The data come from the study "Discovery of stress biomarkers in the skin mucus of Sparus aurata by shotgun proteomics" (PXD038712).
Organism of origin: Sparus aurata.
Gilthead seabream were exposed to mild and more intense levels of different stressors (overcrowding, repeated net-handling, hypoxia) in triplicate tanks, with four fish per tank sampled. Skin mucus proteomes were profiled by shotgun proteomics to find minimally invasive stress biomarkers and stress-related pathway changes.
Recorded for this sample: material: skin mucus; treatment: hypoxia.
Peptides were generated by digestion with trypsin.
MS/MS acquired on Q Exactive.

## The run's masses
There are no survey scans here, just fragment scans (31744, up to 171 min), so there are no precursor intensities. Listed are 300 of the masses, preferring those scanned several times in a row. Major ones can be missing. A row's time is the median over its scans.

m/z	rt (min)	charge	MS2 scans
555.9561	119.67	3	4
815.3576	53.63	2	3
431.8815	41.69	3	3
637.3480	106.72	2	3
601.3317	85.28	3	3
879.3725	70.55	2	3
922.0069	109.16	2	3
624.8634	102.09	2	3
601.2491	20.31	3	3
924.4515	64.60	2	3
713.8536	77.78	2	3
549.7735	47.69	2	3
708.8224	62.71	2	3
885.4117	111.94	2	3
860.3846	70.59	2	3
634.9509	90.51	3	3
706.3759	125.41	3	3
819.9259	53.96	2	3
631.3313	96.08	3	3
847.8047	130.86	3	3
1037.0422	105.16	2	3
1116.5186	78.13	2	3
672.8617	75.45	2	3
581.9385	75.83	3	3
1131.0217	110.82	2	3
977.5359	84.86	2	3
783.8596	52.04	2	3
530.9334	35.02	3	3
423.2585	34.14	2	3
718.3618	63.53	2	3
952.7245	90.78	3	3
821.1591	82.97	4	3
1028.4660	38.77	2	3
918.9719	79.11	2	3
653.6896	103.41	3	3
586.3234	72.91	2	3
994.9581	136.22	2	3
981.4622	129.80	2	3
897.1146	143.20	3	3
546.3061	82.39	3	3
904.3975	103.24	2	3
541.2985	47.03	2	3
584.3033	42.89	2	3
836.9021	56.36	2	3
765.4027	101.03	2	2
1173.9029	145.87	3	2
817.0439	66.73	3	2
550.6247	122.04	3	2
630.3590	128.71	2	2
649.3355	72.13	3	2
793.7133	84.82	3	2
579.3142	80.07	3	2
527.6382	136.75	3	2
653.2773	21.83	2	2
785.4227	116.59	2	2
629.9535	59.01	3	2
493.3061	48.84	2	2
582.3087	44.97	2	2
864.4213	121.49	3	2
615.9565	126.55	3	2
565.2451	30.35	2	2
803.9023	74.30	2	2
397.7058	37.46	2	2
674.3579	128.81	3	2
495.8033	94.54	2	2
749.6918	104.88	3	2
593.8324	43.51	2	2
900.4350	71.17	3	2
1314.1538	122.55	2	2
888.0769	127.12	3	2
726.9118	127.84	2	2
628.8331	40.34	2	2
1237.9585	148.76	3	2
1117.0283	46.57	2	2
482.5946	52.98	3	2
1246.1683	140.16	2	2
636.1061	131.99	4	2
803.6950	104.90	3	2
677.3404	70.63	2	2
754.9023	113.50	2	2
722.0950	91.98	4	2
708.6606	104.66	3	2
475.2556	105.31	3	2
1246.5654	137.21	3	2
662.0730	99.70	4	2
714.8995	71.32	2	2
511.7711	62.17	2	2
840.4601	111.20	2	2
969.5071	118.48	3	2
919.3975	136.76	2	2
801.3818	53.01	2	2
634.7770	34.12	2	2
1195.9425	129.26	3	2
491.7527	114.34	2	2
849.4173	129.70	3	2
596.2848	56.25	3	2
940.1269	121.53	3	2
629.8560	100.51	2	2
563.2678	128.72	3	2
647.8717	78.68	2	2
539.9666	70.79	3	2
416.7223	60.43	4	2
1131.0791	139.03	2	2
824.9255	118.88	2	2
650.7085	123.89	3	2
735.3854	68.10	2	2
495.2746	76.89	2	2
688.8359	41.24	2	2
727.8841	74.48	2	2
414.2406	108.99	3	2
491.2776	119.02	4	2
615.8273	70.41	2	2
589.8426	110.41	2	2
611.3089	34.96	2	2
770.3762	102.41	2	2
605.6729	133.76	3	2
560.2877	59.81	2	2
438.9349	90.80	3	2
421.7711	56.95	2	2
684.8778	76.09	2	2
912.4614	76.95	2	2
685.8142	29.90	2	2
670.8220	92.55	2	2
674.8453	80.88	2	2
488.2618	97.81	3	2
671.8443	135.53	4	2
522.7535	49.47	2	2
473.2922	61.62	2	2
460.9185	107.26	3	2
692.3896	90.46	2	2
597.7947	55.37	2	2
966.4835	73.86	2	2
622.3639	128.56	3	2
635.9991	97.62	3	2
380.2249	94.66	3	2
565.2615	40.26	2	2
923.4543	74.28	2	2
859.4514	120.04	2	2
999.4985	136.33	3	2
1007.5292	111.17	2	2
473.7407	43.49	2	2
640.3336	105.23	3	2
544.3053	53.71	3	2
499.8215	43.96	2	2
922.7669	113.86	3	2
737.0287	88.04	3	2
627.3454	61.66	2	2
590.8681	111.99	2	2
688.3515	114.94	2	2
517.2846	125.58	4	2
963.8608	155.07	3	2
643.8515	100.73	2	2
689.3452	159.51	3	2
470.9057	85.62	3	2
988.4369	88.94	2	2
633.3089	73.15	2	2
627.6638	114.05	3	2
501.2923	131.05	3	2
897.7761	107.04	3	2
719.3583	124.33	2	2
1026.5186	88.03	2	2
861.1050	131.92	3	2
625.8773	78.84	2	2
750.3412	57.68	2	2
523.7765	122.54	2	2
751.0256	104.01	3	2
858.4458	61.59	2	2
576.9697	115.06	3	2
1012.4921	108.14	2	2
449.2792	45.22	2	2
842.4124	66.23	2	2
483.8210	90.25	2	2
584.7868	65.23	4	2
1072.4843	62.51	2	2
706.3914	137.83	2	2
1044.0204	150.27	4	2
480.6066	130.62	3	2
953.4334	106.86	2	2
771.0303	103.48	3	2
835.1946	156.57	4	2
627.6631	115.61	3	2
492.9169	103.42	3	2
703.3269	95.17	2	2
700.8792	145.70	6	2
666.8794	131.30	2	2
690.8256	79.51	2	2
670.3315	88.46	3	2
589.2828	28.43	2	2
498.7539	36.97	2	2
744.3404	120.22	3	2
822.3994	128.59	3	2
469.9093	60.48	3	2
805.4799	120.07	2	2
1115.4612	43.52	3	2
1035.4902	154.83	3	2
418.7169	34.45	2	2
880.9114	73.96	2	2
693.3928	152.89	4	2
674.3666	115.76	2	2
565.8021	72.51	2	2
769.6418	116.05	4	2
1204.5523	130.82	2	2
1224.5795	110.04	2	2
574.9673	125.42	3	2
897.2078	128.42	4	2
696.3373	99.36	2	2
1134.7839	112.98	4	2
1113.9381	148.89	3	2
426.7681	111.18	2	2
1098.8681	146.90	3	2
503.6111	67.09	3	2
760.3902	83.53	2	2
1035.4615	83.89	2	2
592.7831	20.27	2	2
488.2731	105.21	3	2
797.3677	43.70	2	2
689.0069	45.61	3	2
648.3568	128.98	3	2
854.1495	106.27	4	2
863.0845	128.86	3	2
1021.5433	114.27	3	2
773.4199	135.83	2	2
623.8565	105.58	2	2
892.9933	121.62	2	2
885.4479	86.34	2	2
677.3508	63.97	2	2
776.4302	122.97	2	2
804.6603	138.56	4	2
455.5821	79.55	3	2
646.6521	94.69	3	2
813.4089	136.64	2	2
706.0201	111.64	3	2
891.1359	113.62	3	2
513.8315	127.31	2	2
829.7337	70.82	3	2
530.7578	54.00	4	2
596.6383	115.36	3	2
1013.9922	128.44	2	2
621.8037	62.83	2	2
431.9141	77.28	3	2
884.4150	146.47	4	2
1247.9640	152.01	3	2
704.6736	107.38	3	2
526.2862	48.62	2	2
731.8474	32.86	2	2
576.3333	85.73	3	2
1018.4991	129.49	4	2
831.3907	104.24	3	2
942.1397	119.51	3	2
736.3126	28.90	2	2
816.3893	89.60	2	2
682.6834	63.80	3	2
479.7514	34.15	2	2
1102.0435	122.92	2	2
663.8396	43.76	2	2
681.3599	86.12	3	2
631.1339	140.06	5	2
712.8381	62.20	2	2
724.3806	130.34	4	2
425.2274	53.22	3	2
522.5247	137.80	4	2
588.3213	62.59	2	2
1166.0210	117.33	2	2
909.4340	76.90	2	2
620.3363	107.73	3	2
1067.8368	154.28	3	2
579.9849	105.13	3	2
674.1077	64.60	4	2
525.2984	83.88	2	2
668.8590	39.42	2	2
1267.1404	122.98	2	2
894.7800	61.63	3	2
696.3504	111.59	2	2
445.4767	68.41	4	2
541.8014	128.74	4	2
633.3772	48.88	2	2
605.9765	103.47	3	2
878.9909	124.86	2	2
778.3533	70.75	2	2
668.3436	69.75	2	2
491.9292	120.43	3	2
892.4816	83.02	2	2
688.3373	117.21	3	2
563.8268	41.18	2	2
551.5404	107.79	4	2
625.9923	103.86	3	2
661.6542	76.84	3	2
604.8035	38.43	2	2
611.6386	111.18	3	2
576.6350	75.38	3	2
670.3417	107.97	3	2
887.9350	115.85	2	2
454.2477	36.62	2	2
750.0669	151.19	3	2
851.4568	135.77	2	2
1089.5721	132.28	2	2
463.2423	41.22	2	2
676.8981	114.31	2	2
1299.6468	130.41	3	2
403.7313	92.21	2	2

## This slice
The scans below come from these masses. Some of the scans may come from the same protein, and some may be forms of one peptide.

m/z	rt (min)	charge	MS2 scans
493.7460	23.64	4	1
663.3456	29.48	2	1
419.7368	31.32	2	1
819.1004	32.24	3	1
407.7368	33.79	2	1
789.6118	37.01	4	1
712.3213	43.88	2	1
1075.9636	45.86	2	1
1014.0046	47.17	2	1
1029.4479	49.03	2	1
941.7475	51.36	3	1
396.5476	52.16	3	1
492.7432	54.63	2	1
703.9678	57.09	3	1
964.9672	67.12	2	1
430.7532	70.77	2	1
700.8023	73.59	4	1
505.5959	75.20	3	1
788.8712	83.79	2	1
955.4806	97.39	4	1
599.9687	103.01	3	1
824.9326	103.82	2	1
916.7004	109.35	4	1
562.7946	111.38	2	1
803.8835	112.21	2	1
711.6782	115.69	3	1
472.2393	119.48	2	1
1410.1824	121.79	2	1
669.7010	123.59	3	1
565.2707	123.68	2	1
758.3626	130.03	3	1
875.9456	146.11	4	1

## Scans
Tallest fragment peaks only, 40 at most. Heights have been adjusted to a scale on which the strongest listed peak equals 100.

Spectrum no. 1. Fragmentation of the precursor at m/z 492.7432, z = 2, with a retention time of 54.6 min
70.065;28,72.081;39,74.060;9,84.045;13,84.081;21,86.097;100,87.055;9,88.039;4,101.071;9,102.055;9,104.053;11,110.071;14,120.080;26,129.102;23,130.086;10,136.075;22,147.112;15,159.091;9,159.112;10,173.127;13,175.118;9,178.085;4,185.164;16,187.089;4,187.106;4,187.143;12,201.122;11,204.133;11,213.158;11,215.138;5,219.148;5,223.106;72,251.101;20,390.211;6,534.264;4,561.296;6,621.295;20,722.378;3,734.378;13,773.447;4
Plausible peptides:
1. SYISGSWGK	99%
Protein: Olfactomedin-like (LOC115586035, A0A671WGU0)
Annotation:
84.081 → immonium K-NH3
86.097 → immonium L/I
129.102 → y1-H2O
130.086 → y1-NH3
136.075 → immonium Y
147.112 → y1
159.091 → immonium W
173.127 → int(IS-CO)
187.106 → y2-NH3
201.122 → int(IS)
204.133 → y2
223.106 → a2
251.101 → b2
390.211 → y3
534.264 → y5
621.295 → y6
734.378 → y7

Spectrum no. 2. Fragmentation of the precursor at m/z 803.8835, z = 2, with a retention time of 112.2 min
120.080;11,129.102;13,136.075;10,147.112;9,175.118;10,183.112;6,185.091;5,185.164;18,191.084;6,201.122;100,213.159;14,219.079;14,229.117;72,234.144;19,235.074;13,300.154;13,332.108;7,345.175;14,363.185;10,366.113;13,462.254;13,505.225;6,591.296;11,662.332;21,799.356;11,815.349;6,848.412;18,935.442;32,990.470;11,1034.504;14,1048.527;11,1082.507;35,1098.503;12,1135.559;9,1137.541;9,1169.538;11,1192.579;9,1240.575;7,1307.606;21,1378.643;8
Plausible peptides:
1. DLAN(deam)GSLSWAEVESK	99%
Protein: Glycine--tRNA ligase (GARS1, A0A671WEN4)
Annotation:
129.102 → y1-H2O
147.112 → y1
201.122 → a2
229.117 → b2
234.144 → y2
300.154 → b3
345.175 → y3-H2O
363.185 → y3
462.254 → y4
591.296 → y5
662.332 → y6
848.412 → y7
935.442 → y8
1048.527 → y9
1135.559 → y10
1192.579 → y11
1307.606 → y12
1378.643 → y13

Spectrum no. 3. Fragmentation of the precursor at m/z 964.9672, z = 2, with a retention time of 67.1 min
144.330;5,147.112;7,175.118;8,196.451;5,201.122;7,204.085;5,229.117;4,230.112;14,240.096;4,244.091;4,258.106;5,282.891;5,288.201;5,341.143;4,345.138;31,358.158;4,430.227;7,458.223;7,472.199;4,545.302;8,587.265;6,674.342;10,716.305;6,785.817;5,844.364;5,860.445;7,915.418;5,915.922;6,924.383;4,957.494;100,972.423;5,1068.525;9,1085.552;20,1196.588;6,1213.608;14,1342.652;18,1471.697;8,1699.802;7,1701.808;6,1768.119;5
Plausible peptides:
1. TQDLEEQQPSVEQELR	99%
Protein: Mical-like 2b (micall2b, A0A671TH46)
Annotation:
175.118 → y1
201.122 → int(DL-CO)
229.117 → int(DL)
230.112 → b2
240.096 → int(EQ-H2O)
244.091 → int(QD)
258.106 → int(EQ)
288.201 → y2
345.138 → b3
358.158 → int(DLE)
430.227 → a4
458.223 → b4
545.302 → y4
587.265 → b5
674.342 → y5
716.305 → b6
844.364 → b7
860.445 → y7
957.494 → y8
972.423 → b8
1068.525 → y9-NH3
1085.552 → y9
1196.588 → y10-NH3
1213.608 → y10
1342.652 → y11
1471.697 → y12
1699.802 → y14

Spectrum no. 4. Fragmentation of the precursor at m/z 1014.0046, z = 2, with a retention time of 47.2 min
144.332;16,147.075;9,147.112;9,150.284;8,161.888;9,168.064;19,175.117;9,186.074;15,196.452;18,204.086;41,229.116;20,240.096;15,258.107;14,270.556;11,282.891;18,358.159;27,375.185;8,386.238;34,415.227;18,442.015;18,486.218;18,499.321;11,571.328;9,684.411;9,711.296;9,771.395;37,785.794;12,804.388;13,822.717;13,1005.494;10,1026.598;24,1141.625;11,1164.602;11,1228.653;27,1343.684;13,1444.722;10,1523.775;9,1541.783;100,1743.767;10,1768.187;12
Plausible peptides:
1. LDEQPTDSDGSVVLRPGNK	99%
Protein: Thioredoxin-interacting protein (TXNIP, A0A671WEV4)
Annotation:
147.112 → y1
229.116 → b2
240.096 → int(EQ-H2O)
258.107 → int(EQ)
358.159 → b3
415.227 → y4
486.218 → b4
571.328 → y5
684.411 → y6
771.395 → y15++
1005.494 → parent-NH3++
1026.598 → y10
1141.625 → y11
1228.653 → y12
1343.684 → y13
1444.722 → y14
1523.775 → y15-H2O
1541.783 → y15

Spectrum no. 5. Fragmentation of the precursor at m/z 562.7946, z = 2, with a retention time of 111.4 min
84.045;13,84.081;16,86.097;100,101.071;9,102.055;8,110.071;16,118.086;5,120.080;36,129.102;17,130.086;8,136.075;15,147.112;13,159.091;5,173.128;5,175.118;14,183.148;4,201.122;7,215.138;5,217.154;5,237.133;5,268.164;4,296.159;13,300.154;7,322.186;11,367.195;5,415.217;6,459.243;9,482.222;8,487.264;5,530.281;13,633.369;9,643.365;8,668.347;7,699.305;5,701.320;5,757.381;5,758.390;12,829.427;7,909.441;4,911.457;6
Plausible peptides:
1. (pyro)-QALADLAHFR	99%
Protein: Serine protease 59, putative (prss59, A0A671XAI2)
Annotation:
84.045 → a1
86.097 → immonium L/I
101.071 → immonium Q
110.071 → immonium H
120.080 → immonium F
175.118 → y1
268.164 → a3
296.159 → b3
300.154 → int(LAD)
322.186 → y2
367.195 → b4
415.217 → y7++
459.243 → y3
482.222 → b5
530.281 → y4
643.365 → y5
758.390 → y6
829.427 → y7

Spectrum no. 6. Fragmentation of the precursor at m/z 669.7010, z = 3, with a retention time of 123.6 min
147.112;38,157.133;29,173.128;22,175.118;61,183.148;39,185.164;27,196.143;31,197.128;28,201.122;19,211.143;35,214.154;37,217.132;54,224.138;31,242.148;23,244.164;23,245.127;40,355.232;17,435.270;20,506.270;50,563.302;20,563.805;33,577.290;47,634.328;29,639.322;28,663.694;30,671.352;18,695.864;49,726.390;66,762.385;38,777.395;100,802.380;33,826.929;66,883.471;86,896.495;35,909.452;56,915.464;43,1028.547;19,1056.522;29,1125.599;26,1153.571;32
Plausible peptides:
1. QLLVYLTSNTDRDLLSR	90%
Protein: E3 ubiquitin-protein ligase (TRIP12, A0A671XKT8)
Annotation:
175.118 → y1
214.154 → a2
224.138 → b2-H2O
242.148 → b2
355.232 → b3
639.322 → y11++
663.694 → parent-H2O+++
695.864 → y12++
777.395 → y13++
826.929 → y14++
883.471 → y15++
Further peaks fit a co-eluting peptide: ALPFFQQPSFR (2+), giving y4 506.270, y5 634.328, y6 762.385, y7 909.452, y8 1056.522, y9 1153.571

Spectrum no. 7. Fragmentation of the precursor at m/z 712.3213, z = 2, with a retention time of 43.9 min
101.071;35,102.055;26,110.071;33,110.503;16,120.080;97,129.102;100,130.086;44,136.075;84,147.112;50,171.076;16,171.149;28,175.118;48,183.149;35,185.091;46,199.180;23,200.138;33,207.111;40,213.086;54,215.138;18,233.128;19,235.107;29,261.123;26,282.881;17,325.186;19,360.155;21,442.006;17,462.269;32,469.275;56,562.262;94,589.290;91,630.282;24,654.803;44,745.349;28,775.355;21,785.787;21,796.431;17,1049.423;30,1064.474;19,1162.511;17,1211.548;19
Plausible peptides:
1. DPFENMKPGC(cam)TK	90%
Protein: Zinc finger protein 185 with LIM domain (znf185, A0A671VRK1)
Annotation:
102.055 → immonium E
120.080 → immonium F
129.102 → y1-H2O
130.086 → y1-NH3
147.112 → y1
185.091 → a2
213.086 → b2
360.155 → b3
562.262 → y5
654.803 → y11++
1064.474 → y9
1211.548 → y10
Further peaks fit a co-eluting peptide: YPLNC(cam)ADPTSER (2+), giving y1 175.118, b2 261.123, y5 589.290, y7 775.355, y9 1049.423, y10 1162.511

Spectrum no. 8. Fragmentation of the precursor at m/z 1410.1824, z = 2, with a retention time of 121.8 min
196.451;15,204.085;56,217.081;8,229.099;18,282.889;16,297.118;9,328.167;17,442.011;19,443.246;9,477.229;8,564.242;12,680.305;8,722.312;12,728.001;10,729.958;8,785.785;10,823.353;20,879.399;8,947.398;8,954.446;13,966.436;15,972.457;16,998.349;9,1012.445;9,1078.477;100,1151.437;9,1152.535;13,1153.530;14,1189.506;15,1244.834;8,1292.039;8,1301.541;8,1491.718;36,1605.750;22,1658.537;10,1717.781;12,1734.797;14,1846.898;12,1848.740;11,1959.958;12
Plausible peptides:
1. EGQSQDTLLLQNPELSVSSDSLTDNK with an M+1 precursor	90%
Protein: Uncharacterized LOC115573344 (apol1, A0A671WG68)
Annotation:
297.118 → b3-H2O
443.246 → int(DTLL)
477.229 → y4
879.399 → y8
954.446 → b9-H2O
966.436 → y9
972.457 → b9
1152.535 → y11
1153.530 → y11 isotope
1491.718 → y14
1605.750 → y15
1846.898 → y17
1959.958 → y18

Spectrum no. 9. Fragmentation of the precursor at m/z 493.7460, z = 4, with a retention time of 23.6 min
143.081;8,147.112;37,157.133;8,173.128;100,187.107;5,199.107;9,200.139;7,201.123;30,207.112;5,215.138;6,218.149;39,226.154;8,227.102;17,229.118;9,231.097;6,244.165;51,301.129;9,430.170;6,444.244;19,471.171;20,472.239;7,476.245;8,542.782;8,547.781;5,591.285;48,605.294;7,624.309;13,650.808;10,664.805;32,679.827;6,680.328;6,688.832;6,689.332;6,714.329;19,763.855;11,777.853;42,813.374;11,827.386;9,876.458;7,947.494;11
Plausible peptides:
1. TVTEDDRRVETPEPEAK	90%
Protein: Zinc finger protein 185 with LIM domain (znf185, A0A671VRK1)
Annotation:
147.112 → y1
173.128 → a2
199.107 → int(TP)
200.139 → y2-H2O
201.123 → b2
218.149 → y2
227.102 → int(PE)
229.118 → int(VE)
231.097 → int(TE)
444.244 → y4
476.245 → y12+++
591.285 → y15+++
624.309 → y16+++
827.386 → y14-NH3++

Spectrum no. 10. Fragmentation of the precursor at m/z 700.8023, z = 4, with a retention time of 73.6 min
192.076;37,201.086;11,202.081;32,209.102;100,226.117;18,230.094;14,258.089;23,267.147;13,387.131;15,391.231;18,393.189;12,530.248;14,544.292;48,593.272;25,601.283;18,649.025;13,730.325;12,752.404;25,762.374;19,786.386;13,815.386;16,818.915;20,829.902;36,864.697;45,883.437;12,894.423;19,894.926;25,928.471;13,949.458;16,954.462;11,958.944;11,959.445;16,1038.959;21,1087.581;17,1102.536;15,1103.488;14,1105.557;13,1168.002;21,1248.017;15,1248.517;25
Plausible peptides:
1. AHPC(cam)EEC(cam)EESFARPEQLEAHMSR	99%
Protein: Putative zinc finger protein 66 (znf576.2, A0A671XIS4)
Annotation:
201.086 → int(EA)
209.102 → b2
230.094 → int(PC(cam)-CO)
258.089 → int(PC(cam))
387.131 → int(PC(cam)E)
393.189 → y3
530.248 → y4
601.283 → y5
730.325 → y6
786.386 → y13++
829.902 → y14++
864.697 → y21+++
894.423 → y15++
894.926 → y15++ isotope
958.944 → y16++
959.445 → y16++ isotope
1038.959 → y17++
1103.488 → y18++
1168.002 → y19++
1248.017 → y20++
1248.517 → y20++ isotope

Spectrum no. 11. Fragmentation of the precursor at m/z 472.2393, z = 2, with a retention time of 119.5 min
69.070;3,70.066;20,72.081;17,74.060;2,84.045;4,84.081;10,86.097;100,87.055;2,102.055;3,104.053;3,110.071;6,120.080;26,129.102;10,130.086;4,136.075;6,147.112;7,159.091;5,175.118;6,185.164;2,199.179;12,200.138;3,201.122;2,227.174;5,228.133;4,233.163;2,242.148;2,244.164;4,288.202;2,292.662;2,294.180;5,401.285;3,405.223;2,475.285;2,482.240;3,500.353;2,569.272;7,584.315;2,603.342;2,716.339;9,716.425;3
Plausible peptides:
1. GGIFSGMFK	85%
2. something else	15%
Protein: Uncharacterized LOC115573344 (apol1, A0A671WG68)
Annotation:
84.081 → immonium K-NH3
86.097 → immonium L/I
87.055 → a2
104.053 → immonium M
120.080 → immonium F
129.102 → y1-H2O
130.086 → y1-NH3
147.112 → y1
200.138 → a3
228.133 → b3
294.180 → y2
482.240 → y4
569.272 → y5
716.339 → y6

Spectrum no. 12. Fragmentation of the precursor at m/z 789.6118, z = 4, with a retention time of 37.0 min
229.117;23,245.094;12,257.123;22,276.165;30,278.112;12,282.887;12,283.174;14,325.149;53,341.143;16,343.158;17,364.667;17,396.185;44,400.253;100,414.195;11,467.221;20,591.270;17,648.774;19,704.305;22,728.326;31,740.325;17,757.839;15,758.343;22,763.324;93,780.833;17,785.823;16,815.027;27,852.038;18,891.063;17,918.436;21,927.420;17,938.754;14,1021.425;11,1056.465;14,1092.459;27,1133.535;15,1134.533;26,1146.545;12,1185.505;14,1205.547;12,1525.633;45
Plausible peptides:
1. EVNAAVEPQHQQEAVPDQEEAQHEGETR	90%
Protein: Pleckstrin homology domain-containing family A member 8 (PLEKHA8, A0A671UQW1)
Annotation:
229.117 → b2
257.123 → int(QQ)
276.165 → y2
325.149 → b3-H2O
341.143 → int(PDQ)
343.158 → b3
364.667 → y6++
396.185 → b4-H2O
414.195 → b4
467.221 → b5-H2O
591.270 → y5
648.774 → y11-NH3++
728.326 → y6
757.839 → b14-NH3++
758.343 → b14-NH3++ isotope
763.324 → y13++
815.027 → y21+++
891.063 → y23+++
927.420 → y8
1056.465 → y9
1185.505 → y10
1205.547 → b22-H2O++
1525.633 → y13

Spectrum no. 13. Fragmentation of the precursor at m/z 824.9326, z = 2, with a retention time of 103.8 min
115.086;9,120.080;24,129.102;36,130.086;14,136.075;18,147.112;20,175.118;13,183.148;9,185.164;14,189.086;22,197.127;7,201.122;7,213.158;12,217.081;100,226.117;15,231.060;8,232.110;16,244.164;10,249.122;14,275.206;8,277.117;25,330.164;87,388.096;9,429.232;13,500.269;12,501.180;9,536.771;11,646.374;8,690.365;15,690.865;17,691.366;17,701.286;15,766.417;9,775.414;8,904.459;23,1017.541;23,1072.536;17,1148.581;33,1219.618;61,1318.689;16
Plausible peptides: no peptide assigned

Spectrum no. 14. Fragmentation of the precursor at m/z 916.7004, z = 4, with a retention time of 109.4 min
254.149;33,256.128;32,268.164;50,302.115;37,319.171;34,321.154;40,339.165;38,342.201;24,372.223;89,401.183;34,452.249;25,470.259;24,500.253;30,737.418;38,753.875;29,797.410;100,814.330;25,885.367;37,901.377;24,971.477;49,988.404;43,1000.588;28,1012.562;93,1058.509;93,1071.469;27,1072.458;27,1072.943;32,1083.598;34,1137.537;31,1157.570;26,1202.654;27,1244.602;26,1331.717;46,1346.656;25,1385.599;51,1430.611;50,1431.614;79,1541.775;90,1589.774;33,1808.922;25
Plausible peptides:
1. VEIADDEESPASAAPASTLPAVPVTSVSSSPQAEPQK with an M+1 precursor	90%
Protein: Zinc finger protein 185 with LIM domain (znf185, A0A671VRK1)
Annotation:
256.128 → int(SPA)
268.164 → int(PAV)
342.201 → b3
372.223 → y3
470.259 → int(PASTL)
797.410 → y7
901.377 → b8
971.477 → y9
988.404 → b9
1058.509 → y10
1157.570 → y11
1244.602 → y12
1385.599 → b14
1541.775 → y15
1808.922 → y18

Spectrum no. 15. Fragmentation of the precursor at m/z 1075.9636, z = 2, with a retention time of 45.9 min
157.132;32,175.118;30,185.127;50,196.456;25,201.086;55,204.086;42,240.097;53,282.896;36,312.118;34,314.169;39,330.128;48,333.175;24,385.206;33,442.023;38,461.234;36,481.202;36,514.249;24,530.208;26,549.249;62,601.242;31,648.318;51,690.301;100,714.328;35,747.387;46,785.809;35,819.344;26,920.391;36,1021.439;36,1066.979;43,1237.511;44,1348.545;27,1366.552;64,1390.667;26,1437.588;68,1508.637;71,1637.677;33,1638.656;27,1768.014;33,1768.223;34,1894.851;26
Plausible peptides:
1. ALEAEEAAEDTTTEGGDGEQK	99%
Protein: Calmodulin regulated spectrin-associated protein 1b (CAMSAP1, A0A671XZ09)
Annotation:
157.132 → a2
185.127 → b2
201.086 → int(EA)
312.118 → int(EAE-H2O)
314.169 → b3
330.128 → int(EAE)
385.206 → b4
461.234 → y4
514.249 → b5
690.301 → y7
714.328 → b7
819.344 → y8
920.391 → y9
1021.439 → y10
1237.511 → y12
1348.545 → y13-H2O
1366.552 → y13
1437.588 → y14
1508.637 → y15
1637.677 → y16

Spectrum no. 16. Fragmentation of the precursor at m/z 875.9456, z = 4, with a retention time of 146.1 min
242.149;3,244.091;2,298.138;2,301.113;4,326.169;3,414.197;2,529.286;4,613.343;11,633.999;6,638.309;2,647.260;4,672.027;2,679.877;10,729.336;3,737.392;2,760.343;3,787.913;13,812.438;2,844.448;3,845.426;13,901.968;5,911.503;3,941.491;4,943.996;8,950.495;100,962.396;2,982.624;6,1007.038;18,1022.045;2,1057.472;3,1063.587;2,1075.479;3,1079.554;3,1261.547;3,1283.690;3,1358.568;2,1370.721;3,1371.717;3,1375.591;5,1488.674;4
Plausible peptides:
1. TDTGSNALDSLADNIIPIDTDATSLSTLRPWAR	90%
Protein: Zinc finger protein 185 with LIM domain (znf185, A0A671VRK1)
Annotation:
301.113 → int(ADN)
326.169 → int(PID)
414.197 → int(NALD)
529.286 → y4
633.999 → y17+++
647.260 → b7
679.877 → y12++
737.392 → y13++
760.343 → b8
787.913 → y14++
845.426 → y15++
901.968 → y16++
941.491 → y17-H2O++
950.495 → y17++
962.396 → b10
1007.038 → y18++
1057.472 → b11-H2O
1063.587 → y19++
1075.479 → b11
1261.547 → b13
1358.568 → b14-NH3
1375.591 → b14
1488.674 → b15

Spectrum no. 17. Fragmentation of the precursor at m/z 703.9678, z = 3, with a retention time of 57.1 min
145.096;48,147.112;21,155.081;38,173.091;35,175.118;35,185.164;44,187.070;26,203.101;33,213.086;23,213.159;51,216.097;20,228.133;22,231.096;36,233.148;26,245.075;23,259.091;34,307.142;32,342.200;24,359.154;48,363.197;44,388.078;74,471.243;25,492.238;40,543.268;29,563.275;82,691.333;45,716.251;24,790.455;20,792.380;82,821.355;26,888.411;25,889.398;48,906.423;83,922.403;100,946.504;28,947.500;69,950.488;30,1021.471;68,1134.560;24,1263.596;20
Plausible peptides:
1. ATEDEDGEEIVTYDHVC(cam)K	99%
Protein: Protein Churchill (CHURC1, A0A671VV64)
Annotation:
145.096 → a2
147.112 → y1
155.081 → b2-H2O
173.091 → b2
307.142 → y2
342.200 → int(EIV)
471.243 → int(EEIV)
543.268 → y4
821.355 → y6
922.403 → y7
1021.471 → y8
1134.560 → y9
1263.596 → y10

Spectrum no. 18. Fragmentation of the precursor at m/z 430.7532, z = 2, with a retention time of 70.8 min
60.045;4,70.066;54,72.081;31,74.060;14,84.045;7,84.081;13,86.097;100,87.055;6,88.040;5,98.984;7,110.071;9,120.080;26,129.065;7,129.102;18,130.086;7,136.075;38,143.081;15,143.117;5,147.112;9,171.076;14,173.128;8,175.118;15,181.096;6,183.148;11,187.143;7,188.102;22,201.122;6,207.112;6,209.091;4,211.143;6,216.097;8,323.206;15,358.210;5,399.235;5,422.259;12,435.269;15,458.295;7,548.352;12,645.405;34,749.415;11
Plausible peptides:
1. NTPLFLR	98%
Protein: Cytosolic endo-beta-N-acetylglucosaminidase (ENGASE, A0A671UFF1)
Annotation:
70.066 → immonium P
74.060 → immonium T
86.097 → immonium L/I
87.055 → a1
120.080 → immonium F
175.118 → y1
183.148 → int(PL-CO)
188.102 → a2
211.143 → int(PL)
216.097 → b2
323.206 → y5++
358.210 → int(PLF)
435.269 → y3
548.352 → y4
645.405 → y5

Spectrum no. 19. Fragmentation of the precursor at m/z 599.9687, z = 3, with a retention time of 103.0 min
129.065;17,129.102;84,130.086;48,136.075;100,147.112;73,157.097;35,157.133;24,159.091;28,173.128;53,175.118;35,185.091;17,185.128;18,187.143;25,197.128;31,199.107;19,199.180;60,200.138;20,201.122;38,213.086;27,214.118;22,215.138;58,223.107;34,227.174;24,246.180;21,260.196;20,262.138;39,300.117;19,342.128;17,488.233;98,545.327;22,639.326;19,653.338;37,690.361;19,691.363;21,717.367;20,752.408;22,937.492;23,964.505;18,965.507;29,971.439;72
Plausible peptides:
1. LSQAFNHWLNVPEDK	90%
Protein: Geranylgeranyl pyrophosphate synthase (GGPS1, A0A671VKC2)
Annotation:
129.102 → y1-H2O
130.086 → y1-NH3
147.112 → y1
159.091 → immonium W
173.128 → a2
201.122 → b2
262.138 → y2
342.128 → int(PED)
488.233 → y4

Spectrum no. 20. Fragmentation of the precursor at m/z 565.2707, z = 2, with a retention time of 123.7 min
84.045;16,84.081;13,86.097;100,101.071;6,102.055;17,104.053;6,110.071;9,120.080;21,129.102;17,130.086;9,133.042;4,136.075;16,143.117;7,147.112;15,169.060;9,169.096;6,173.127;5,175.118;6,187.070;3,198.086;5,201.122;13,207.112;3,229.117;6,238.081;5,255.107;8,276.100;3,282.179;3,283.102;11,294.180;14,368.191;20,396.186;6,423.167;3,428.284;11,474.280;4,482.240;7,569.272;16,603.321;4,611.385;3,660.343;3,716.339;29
Compared with scan 11, this peptide measures about 186.06 Da heavier. The peaks in common include scan 11's y1, y2, y4, y5 and y6.
Plausible peptides:
1. EGGGIFSGMFK	99%
Protein: Uncharacterized LOC115573344 (apol1, A0A671WG68)
Annotation:
84.045 → immonium E-H2O
84.081 → immonium K-NH3
86.097 → immonium L/I
102.055 → a1
104.053 → immonium M
120.080 → immonium F
129.102 → y1-H2O
130.086 → y1-NH3
147.112 → y1
169.060 → b2-H2O
187.070 → b2
276.100 → int(SGM)
283.102 → b4-H2O
294.180 → y2
396.186 → b5-H2O
423.167 → int(FSGM)
482.240 → y4
569.272 → y5
716.339 → y6

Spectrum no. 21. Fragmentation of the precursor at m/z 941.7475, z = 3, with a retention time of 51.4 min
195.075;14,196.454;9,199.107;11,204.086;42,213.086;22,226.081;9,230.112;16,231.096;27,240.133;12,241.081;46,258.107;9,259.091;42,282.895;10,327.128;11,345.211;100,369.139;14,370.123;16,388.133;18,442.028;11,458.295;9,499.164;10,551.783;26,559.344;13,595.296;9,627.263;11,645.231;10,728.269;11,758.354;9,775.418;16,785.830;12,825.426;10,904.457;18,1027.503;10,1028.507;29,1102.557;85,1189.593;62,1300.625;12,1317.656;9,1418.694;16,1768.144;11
Plausible peptides:
1. EEEEQTDETANETQSPTETDTLPTK	99%
Protein: Zinc finger protein 185 with LIM domain (znf185, A0A671VRK1)
Annotation:
199.107 → int(PT)
230.112 → int(QT)
231.096 → a2
241.081 → b2-H2O
258.107 → int(EQ)
259.091 → b2
345.211 → y3
370.123 → b3-H2O
388.133 → b3
458.295 → y4
499.164 → b4-H2O
551.783 → y10++
559.344 → y5
595.296 → y11++
645.231 → b5
728.269 → b6-H2O
775.418 → y7
904.457 → y8
1102.557 → y10
1189.593 → y11
1300.625 → y12-NH3
1317.656 → y12
1418.694 → y13

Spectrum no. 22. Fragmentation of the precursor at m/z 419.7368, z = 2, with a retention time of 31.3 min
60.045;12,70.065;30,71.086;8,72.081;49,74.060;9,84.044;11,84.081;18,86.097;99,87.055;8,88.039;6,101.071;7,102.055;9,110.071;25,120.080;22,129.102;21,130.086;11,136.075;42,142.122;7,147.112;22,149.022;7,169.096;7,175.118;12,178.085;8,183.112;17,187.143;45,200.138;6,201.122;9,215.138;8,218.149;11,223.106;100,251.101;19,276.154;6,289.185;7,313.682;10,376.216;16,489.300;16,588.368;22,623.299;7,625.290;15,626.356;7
Plausible peptides:
1. SYVLSAAK	99%
Protein: Zinc finger protein 185 with LIM domain (znf185, A0A671VRK1)
Annotation:
60.045 → a1
72.081 → immonium V
84.081 → immonium K-NH3
86.097 → immonium L/I
129.102 → y1-H2O
130.086 → y1-NH3
136.075 → immonium Y
147.112 → y1
200.138 → y2-H2O
201.122 → y2-NH3
218.149 → y2
223.106 → a2
251.101 → b2
289.185 → y3
376.216 → y4
489.300 → y5
588.368 → y6

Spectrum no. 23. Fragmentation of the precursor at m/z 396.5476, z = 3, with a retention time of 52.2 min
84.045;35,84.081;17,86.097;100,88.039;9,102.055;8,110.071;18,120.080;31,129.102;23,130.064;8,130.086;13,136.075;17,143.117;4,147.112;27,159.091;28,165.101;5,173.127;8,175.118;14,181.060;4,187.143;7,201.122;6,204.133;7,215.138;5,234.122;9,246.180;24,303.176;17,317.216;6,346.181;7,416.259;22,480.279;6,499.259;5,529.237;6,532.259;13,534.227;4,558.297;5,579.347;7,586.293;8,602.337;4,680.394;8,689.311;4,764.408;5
Plausible peptides:
1. LRGDGSWLQR	99%
Protein: Zinc finger protein 185 with LIM domain (znf185, A0A671VRK1)
Annotation:
84.045 → immonium Q-NH3
86.097 → immonium L/I
88.039 → immonium D
159.091 → immonium W
175.118 → y1
303.176 → y2
416.259 → y3
499.259 → b5
558.297 → a6
586.293 → b6
602.337 → y4

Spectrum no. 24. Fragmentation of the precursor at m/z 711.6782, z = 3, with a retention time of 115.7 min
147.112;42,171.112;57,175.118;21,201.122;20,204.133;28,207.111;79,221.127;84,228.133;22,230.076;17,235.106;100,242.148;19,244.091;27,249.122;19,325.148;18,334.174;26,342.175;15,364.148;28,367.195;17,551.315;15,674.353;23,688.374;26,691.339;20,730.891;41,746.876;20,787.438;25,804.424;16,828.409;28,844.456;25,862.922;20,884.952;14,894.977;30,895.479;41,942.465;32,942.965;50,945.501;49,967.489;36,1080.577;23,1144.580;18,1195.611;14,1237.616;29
Plausible peptides:
1. YAVAVNDYGTEYVHSFIGK	90%
Protein: glutaminase (glsb, A0A671V2R4)
Annotation:
147.112 → y1
204.133 → y2
207.111 → a2
235.106 → b2
242.148 → int(AVA)
334.174 → b3
551.315 → y5
688.374 → y6
787.438 → y7
1237.616 → y11

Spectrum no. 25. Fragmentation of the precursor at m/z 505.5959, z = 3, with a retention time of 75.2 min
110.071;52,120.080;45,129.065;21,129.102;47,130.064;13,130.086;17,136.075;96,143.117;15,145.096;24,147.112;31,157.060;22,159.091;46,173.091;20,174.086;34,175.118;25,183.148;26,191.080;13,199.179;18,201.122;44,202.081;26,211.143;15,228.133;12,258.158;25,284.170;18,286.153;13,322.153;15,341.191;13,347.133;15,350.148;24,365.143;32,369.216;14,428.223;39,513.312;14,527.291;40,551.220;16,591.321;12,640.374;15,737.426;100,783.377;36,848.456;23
Plausible peptides:
1. NSYWVQPLVSGHK	99%
Protein: Olfactomedin-like (LOC115586035, A0A671WGU0)
Annotation:
110.071 → immonium H
129.102 → y1-H2O
130.086 → y1-NH3
136.075 → immonium Y
147.112 → y1
159.091 → immonium W
174.086 → a2
183.148 → int(PL-CO)
202.081 → b2
211.143 → int(PL)
228.133 → int(VQ)
258.158 → int(WV-CO)
284.170 → y2
286.153 → int(WV)
322.153 → int(YW-CO)
341.191 → y3
347.133 → b3-H2O
350.148 → int(YW)
365.143 → b3
369.216 → y7++
428.223 → y4
527.291 → y5
551.220 → b4
591.321 → int(PLVSGH)
640.374 → y6
737.426 → y7
848.456 → y8-NH3

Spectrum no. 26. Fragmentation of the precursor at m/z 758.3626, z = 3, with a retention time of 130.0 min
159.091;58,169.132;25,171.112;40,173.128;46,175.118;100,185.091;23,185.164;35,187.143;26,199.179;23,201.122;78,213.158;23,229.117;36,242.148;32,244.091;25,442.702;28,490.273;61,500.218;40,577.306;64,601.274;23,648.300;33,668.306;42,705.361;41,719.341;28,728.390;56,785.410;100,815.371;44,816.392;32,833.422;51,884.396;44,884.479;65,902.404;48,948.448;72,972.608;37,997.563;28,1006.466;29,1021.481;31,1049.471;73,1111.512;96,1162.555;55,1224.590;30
Plausible peptides:
1. NRDNPAFSFLYDQQSPAFR	99%
Protein: SURP and G-patch domain containing 1 (SUGP1, A0A671WWN5)
Annotation:
175.118 → y1
185.091 → int(SP)
244.091 → int(DQ)
442.702 → b8-H2O++
490.273 → y4
500.218 → b4
577.306 → y5
668.306 → b6
705.361 → y6
815.371 → b7
816.392 → y7-NH3
833.422 → y7
884.396 → b8-H2O
902.404 → b8
948.448 → y8
1021.481 → a9
1049.471 → b9
1111.512 → y9
1162.555 → b10
1224.590 → y10
Further peaks fit a co-eluting peptide: AGC(cam)QAIVDTGTSLIVGPVEEVR (3+), giving b6 601.274, y6 728.390, y7 785.410, y8 884.479, y9 997.563

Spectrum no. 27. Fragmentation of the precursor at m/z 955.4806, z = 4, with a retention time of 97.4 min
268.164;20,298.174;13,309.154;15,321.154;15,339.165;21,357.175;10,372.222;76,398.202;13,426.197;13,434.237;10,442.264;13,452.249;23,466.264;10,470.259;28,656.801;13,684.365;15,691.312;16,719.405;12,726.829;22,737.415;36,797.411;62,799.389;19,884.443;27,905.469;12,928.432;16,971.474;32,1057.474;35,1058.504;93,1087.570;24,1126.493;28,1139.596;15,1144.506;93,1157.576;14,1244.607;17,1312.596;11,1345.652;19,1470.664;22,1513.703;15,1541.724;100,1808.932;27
Plausible peptides:
1. RVEIADDEESPASAAPASTLPAVPVTSVSSSPQAEPQK	90%
Protein: Zinc finger protein 185 with LIM domain (znf185, A0A671VRK1)
Annotation:
268.164 → int(PAV)
298.174 → int(PVT)
357.175 → int(PAST)
372.222 → y3
398.202 → int(PASAA)
426.197 → int(PQAE)
470.259 → int(PASTL)
656.801 → b12++
684.365 → b6
691.312 → b13-H2O++
726.829 → b14-H2O++
797.411 → y7
799.389 → b7
884.443 → y8
928.432 → b8
971.474 → y9
1057.474 → b9
1058.504 → y10
1126.493 → b10-H2O
1139.596 → y23++
1144.506 → b10
1157.576 → y11
1244.607 → y12
1312.596 → b12
1345.652 → y13
1470.664 → b14
1808.932 → y18

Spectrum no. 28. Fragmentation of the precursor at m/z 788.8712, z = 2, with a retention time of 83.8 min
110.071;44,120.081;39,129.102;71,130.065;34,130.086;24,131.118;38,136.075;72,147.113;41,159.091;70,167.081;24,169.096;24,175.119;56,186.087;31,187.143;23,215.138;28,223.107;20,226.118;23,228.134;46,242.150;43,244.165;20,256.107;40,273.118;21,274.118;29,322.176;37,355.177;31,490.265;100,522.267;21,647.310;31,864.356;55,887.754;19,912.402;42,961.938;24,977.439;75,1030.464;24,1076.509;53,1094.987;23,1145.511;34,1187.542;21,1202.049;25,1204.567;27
Plausible peptides:
1. WSVQVITDENEEK	90%
Protein: Diacylglycerol kinase (DGKA, A0A671VPM9)
Annotation:
129.102 → y1-H2O
130.086 → y1-NH3
147.113 → y1
159.091 → immonium W
256.107 → b2-H2O
274.118 → b2
355.177 → b3-H2O
864.356 → y7
977.439 → y8
1076.509 → y9
1187.542 → y10-NH3
1204.567 → y10

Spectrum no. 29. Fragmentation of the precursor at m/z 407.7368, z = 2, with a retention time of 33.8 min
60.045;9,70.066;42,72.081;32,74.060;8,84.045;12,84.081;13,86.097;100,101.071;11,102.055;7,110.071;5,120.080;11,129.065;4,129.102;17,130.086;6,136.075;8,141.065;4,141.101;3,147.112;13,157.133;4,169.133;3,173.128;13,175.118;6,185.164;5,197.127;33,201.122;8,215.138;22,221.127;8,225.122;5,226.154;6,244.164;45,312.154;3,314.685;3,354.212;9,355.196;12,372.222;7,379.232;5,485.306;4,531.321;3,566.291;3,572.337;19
Plausible peptides:
1. ELSLQPK	99%
Protein: Glycine--tRNA ligase (GARS1, A0A671WEN4)
Annotation:
60.045 → immonium S
70.066 → immonium P
84.045 → immonium E-H2O
84.081 → immonium K-NH3
86.097 → immonium L/I
101.071 → immonium Q
102.055 → a1
129.102 → y1-H2O
130.086 → y1-NH3
147.112 → y1
173.128 → int(LS-CO)
201.122 → int(LS)
215.138 → a2
225.122 → b2-H2O
226.154 → y2-H2O
244.164 → y2
312.154 → b3-H2O
354.212 → y3-H2O
355.196 → y3-NH3
372.222 → y3
485.306 → y4
572.337 → y5

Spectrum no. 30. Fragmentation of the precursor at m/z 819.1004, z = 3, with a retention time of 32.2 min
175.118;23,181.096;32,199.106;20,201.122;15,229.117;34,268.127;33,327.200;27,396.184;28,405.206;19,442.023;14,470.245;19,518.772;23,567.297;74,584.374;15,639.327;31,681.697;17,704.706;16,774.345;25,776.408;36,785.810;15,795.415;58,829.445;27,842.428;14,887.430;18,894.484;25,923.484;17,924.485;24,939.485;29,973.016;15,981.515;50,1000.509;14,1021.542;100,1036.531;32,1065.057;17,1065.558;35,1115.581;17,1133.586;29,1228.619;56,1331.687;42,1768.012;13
Plausible peptides:
1. GAPTSPVTSPTKPTPPPPKPDTER	99%
Protein: Zinc finger protein 185 with LIM domain (znf185, A0A671VRK1)
Annotation:
175.118 → y1
181.096 → int(PT-H2O)
199.106 → int(PT)
201.122 → int(VT)
327.200 → int(PTK)
396.184 → b5-H2O
405.206 → y3
470.245 → y8++
518.772 → y9++
567.297 → y10++
776.408 → y22+++
829.445 → y15++
842.428 → y7
923.484 → y17++
939.485 → y8
973.016 → y18++
1021.542 → y19++
1036.531 → y9
1065.057 → y20++
1065.558 → y20++ isotope
1115.581 → y21++
1133.586 → y10
1331.687 → y12

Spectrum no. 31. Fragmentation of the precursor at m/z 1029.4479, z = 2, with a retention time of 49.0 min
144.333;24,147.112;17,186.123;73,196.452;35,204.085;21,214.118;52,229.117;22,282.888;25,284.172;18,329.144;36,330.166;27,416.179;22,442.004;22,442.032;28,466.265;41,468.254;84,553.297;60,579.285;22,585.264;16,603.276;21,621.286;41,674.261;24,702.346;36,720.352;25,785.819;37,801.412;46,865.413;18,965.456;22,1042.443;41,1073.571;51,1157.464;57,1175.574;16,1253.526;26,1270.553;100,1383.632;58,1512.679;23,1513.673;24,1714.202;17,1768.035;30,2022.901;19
Plausible peptides:
1. NVDSEEILDSEDDQPSHK with an M+1 precursor	99%
Protein: Uncharacterized LOC115573344 (apol1, A0A671WG68)
Annotation:
147.112 → y1
186.123 → a2
214.118 → b2
229.117 → int(LD)
284.172 → y2
329.144 → b3
416.179 → b4
468.254 → y4
579.285 → y5-NH3
674.261 → b6
1042.443 → y9
1157.464 → y10
1253.526 → y11-NH3
1270.553 → y11
1383.632 → y12
1512.679 → y13
1513.673 → y13 isotope

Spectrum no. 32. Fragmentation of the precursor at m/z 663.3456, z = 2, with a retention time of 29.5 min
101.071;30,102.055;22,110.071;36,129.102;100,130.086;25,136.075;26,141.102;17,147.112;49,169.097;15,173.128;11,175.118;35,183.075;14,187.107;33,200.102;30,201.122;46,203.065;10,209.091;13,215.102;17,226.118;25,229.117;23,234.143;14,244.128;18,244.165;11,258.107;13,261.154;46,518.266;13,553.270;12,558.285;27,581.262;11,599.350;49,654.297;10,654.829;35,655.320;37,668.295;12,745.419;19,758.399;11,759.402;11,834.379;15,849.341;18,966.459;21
Plausible peptides:
1. DITNHSLNAVNK	99%
Protein: Thymidylate kinase (DTYMK, A0A671VTC9)
Annotation:
110.071 → immonium H
129.102 → y1-H2O
130.086 → y1-NH3
147.112 → y1
201.122 → a2
229.117 → b2
244.128 → y2-NH3
261.154 → y2
553.270 → a5
581.262 → b5
654.829 → parent-NH3++
668.295 → b6
745.419 → y7
966.459 → b9

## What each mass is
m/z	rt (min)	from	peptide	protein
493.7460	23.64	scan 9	TVTEDDRRVETPEPEAK	znf185
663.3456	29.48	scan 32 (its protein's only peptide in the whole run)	DITNHSLNAVNK	DTYMK (rests on one peptide)
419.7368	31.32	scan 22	SYVLSAAK	znf185
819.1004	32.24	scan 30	GAPTSPVTSPTKPTPPPPKPDTER	znf185
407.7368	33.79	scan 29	ELSLQPK	GARS1
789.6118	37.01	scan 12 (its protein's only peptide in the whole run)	EVNAAVEPQHQQEAVPDQEEAQHEGETR	PLEKHA8 (rests on one peptide)
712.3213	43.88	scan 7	DPFENMKPGC(cam)TK	znf185
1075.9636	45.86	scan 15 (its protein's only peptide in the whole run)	ALEAEEAAEDTTTEGGDGEQK	CAMSAP1 (rests on one peptide)
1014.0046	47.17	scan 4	LDEQPTDSDGSVVLRPGNK	TXNIP
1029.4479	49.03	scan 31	NVDSEEILDSEDDQPSHK with an M+1 precursor	apol1
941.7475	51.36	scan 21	EEEEQTDETANETQSPTETDTLPTK	znf185
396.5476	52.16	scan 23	LRGDGSWLQR	znf185
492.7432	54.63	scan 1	SYISGSWGK	Olfactomedin-like (A0A671WGU0)
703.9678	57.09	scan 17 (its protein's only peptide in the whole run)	ATEDEDGEEIVTYDHVC(cam)K	CHURC1 (rests on one peptide)
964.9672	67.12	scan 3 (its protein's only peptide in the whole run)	TQDLEEQQPSVEQELR	micall2b (rests on one peptide)
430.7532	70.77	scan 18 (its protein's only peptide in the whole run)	NTPLFLR	ENGASE (rests on one peptide)
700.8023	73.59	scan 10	AHPC(cam)EEC(cam)EESFARPEQLEAHMSR	znf576.2
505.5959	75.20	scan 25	NSYWVQPLVSGHK	Olfactomedin-like (A0A671WGU0)
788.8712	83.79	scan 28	WSVQVITDENEEK	DGKA
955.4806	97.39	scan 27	RVEIADDEESPASAAPASTLPAVPVTSVSSSPQAEPQK	znf185
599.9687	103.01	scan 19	LSQAFNHWLNVPEDK	GGPS1
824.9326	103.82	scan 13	unassigned	-
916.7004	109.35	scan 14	VEIADDEESPASAAPASTLPAVPVTSVSSSPQAEPQK with an M+1 precursor	znf185
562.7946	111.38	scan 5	(pyro)-QALADLAHFR	prss59
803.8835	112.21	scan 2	DLAN(deam)GSLSWAEVESK	GARS1
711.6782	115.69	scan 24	YAVAVNDYGTEYVHSFIGK	glsb
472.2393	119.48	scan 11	GGIFSGMFK	apol1
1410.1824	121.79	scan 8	EGQSQDTLLLQNPELSVSSDSLTDNK with an M+1 precursor	apol1
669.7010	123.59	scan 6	QLLVYLTSNTDRDLLSR	TRIP12
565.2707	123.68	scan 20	EGGGIFSGMFK	apol1
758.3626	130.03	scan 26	NRDNPAFSFLYDQQSPAFR	SUGP1
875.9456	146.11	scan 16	TDTGSNALDSLADNIIPIDTDATSLSTLRPWAR	znf185

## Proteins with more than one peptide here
- Scans 1 and 25: 2 peptides of Olfactomedin-like (LOC115586035, A0A671WGU0). These scans cover residues 211-219 and 230-242 of its 465 residues.
- Scans 2 and 29: 2 peptides of Glycine--tRNA ligase (GARS1, A0A671WEN4). These scans cover residues 118-124 and 717-731 of its 748 residues.
- Scans 7, 9, 14, 16, 21, 22, 23, 27 and 30: 9 peptides of Zinc finger protein 185 with LIM domain (znf185, A0A671VRK1). These scans cover residues 20-29, 54-77, 162-169, 187-224, 272-283, 769-793, 869-901 and 1008-1024 of its 1139 residues.
- Scans 8, 11, 20 and 31: 4 peptides of Uncharacterized LOC115573344 (apol1, A0A671WG68). These scans cover residues 87-112, 253-263 and 380-397 of its 1056 residues.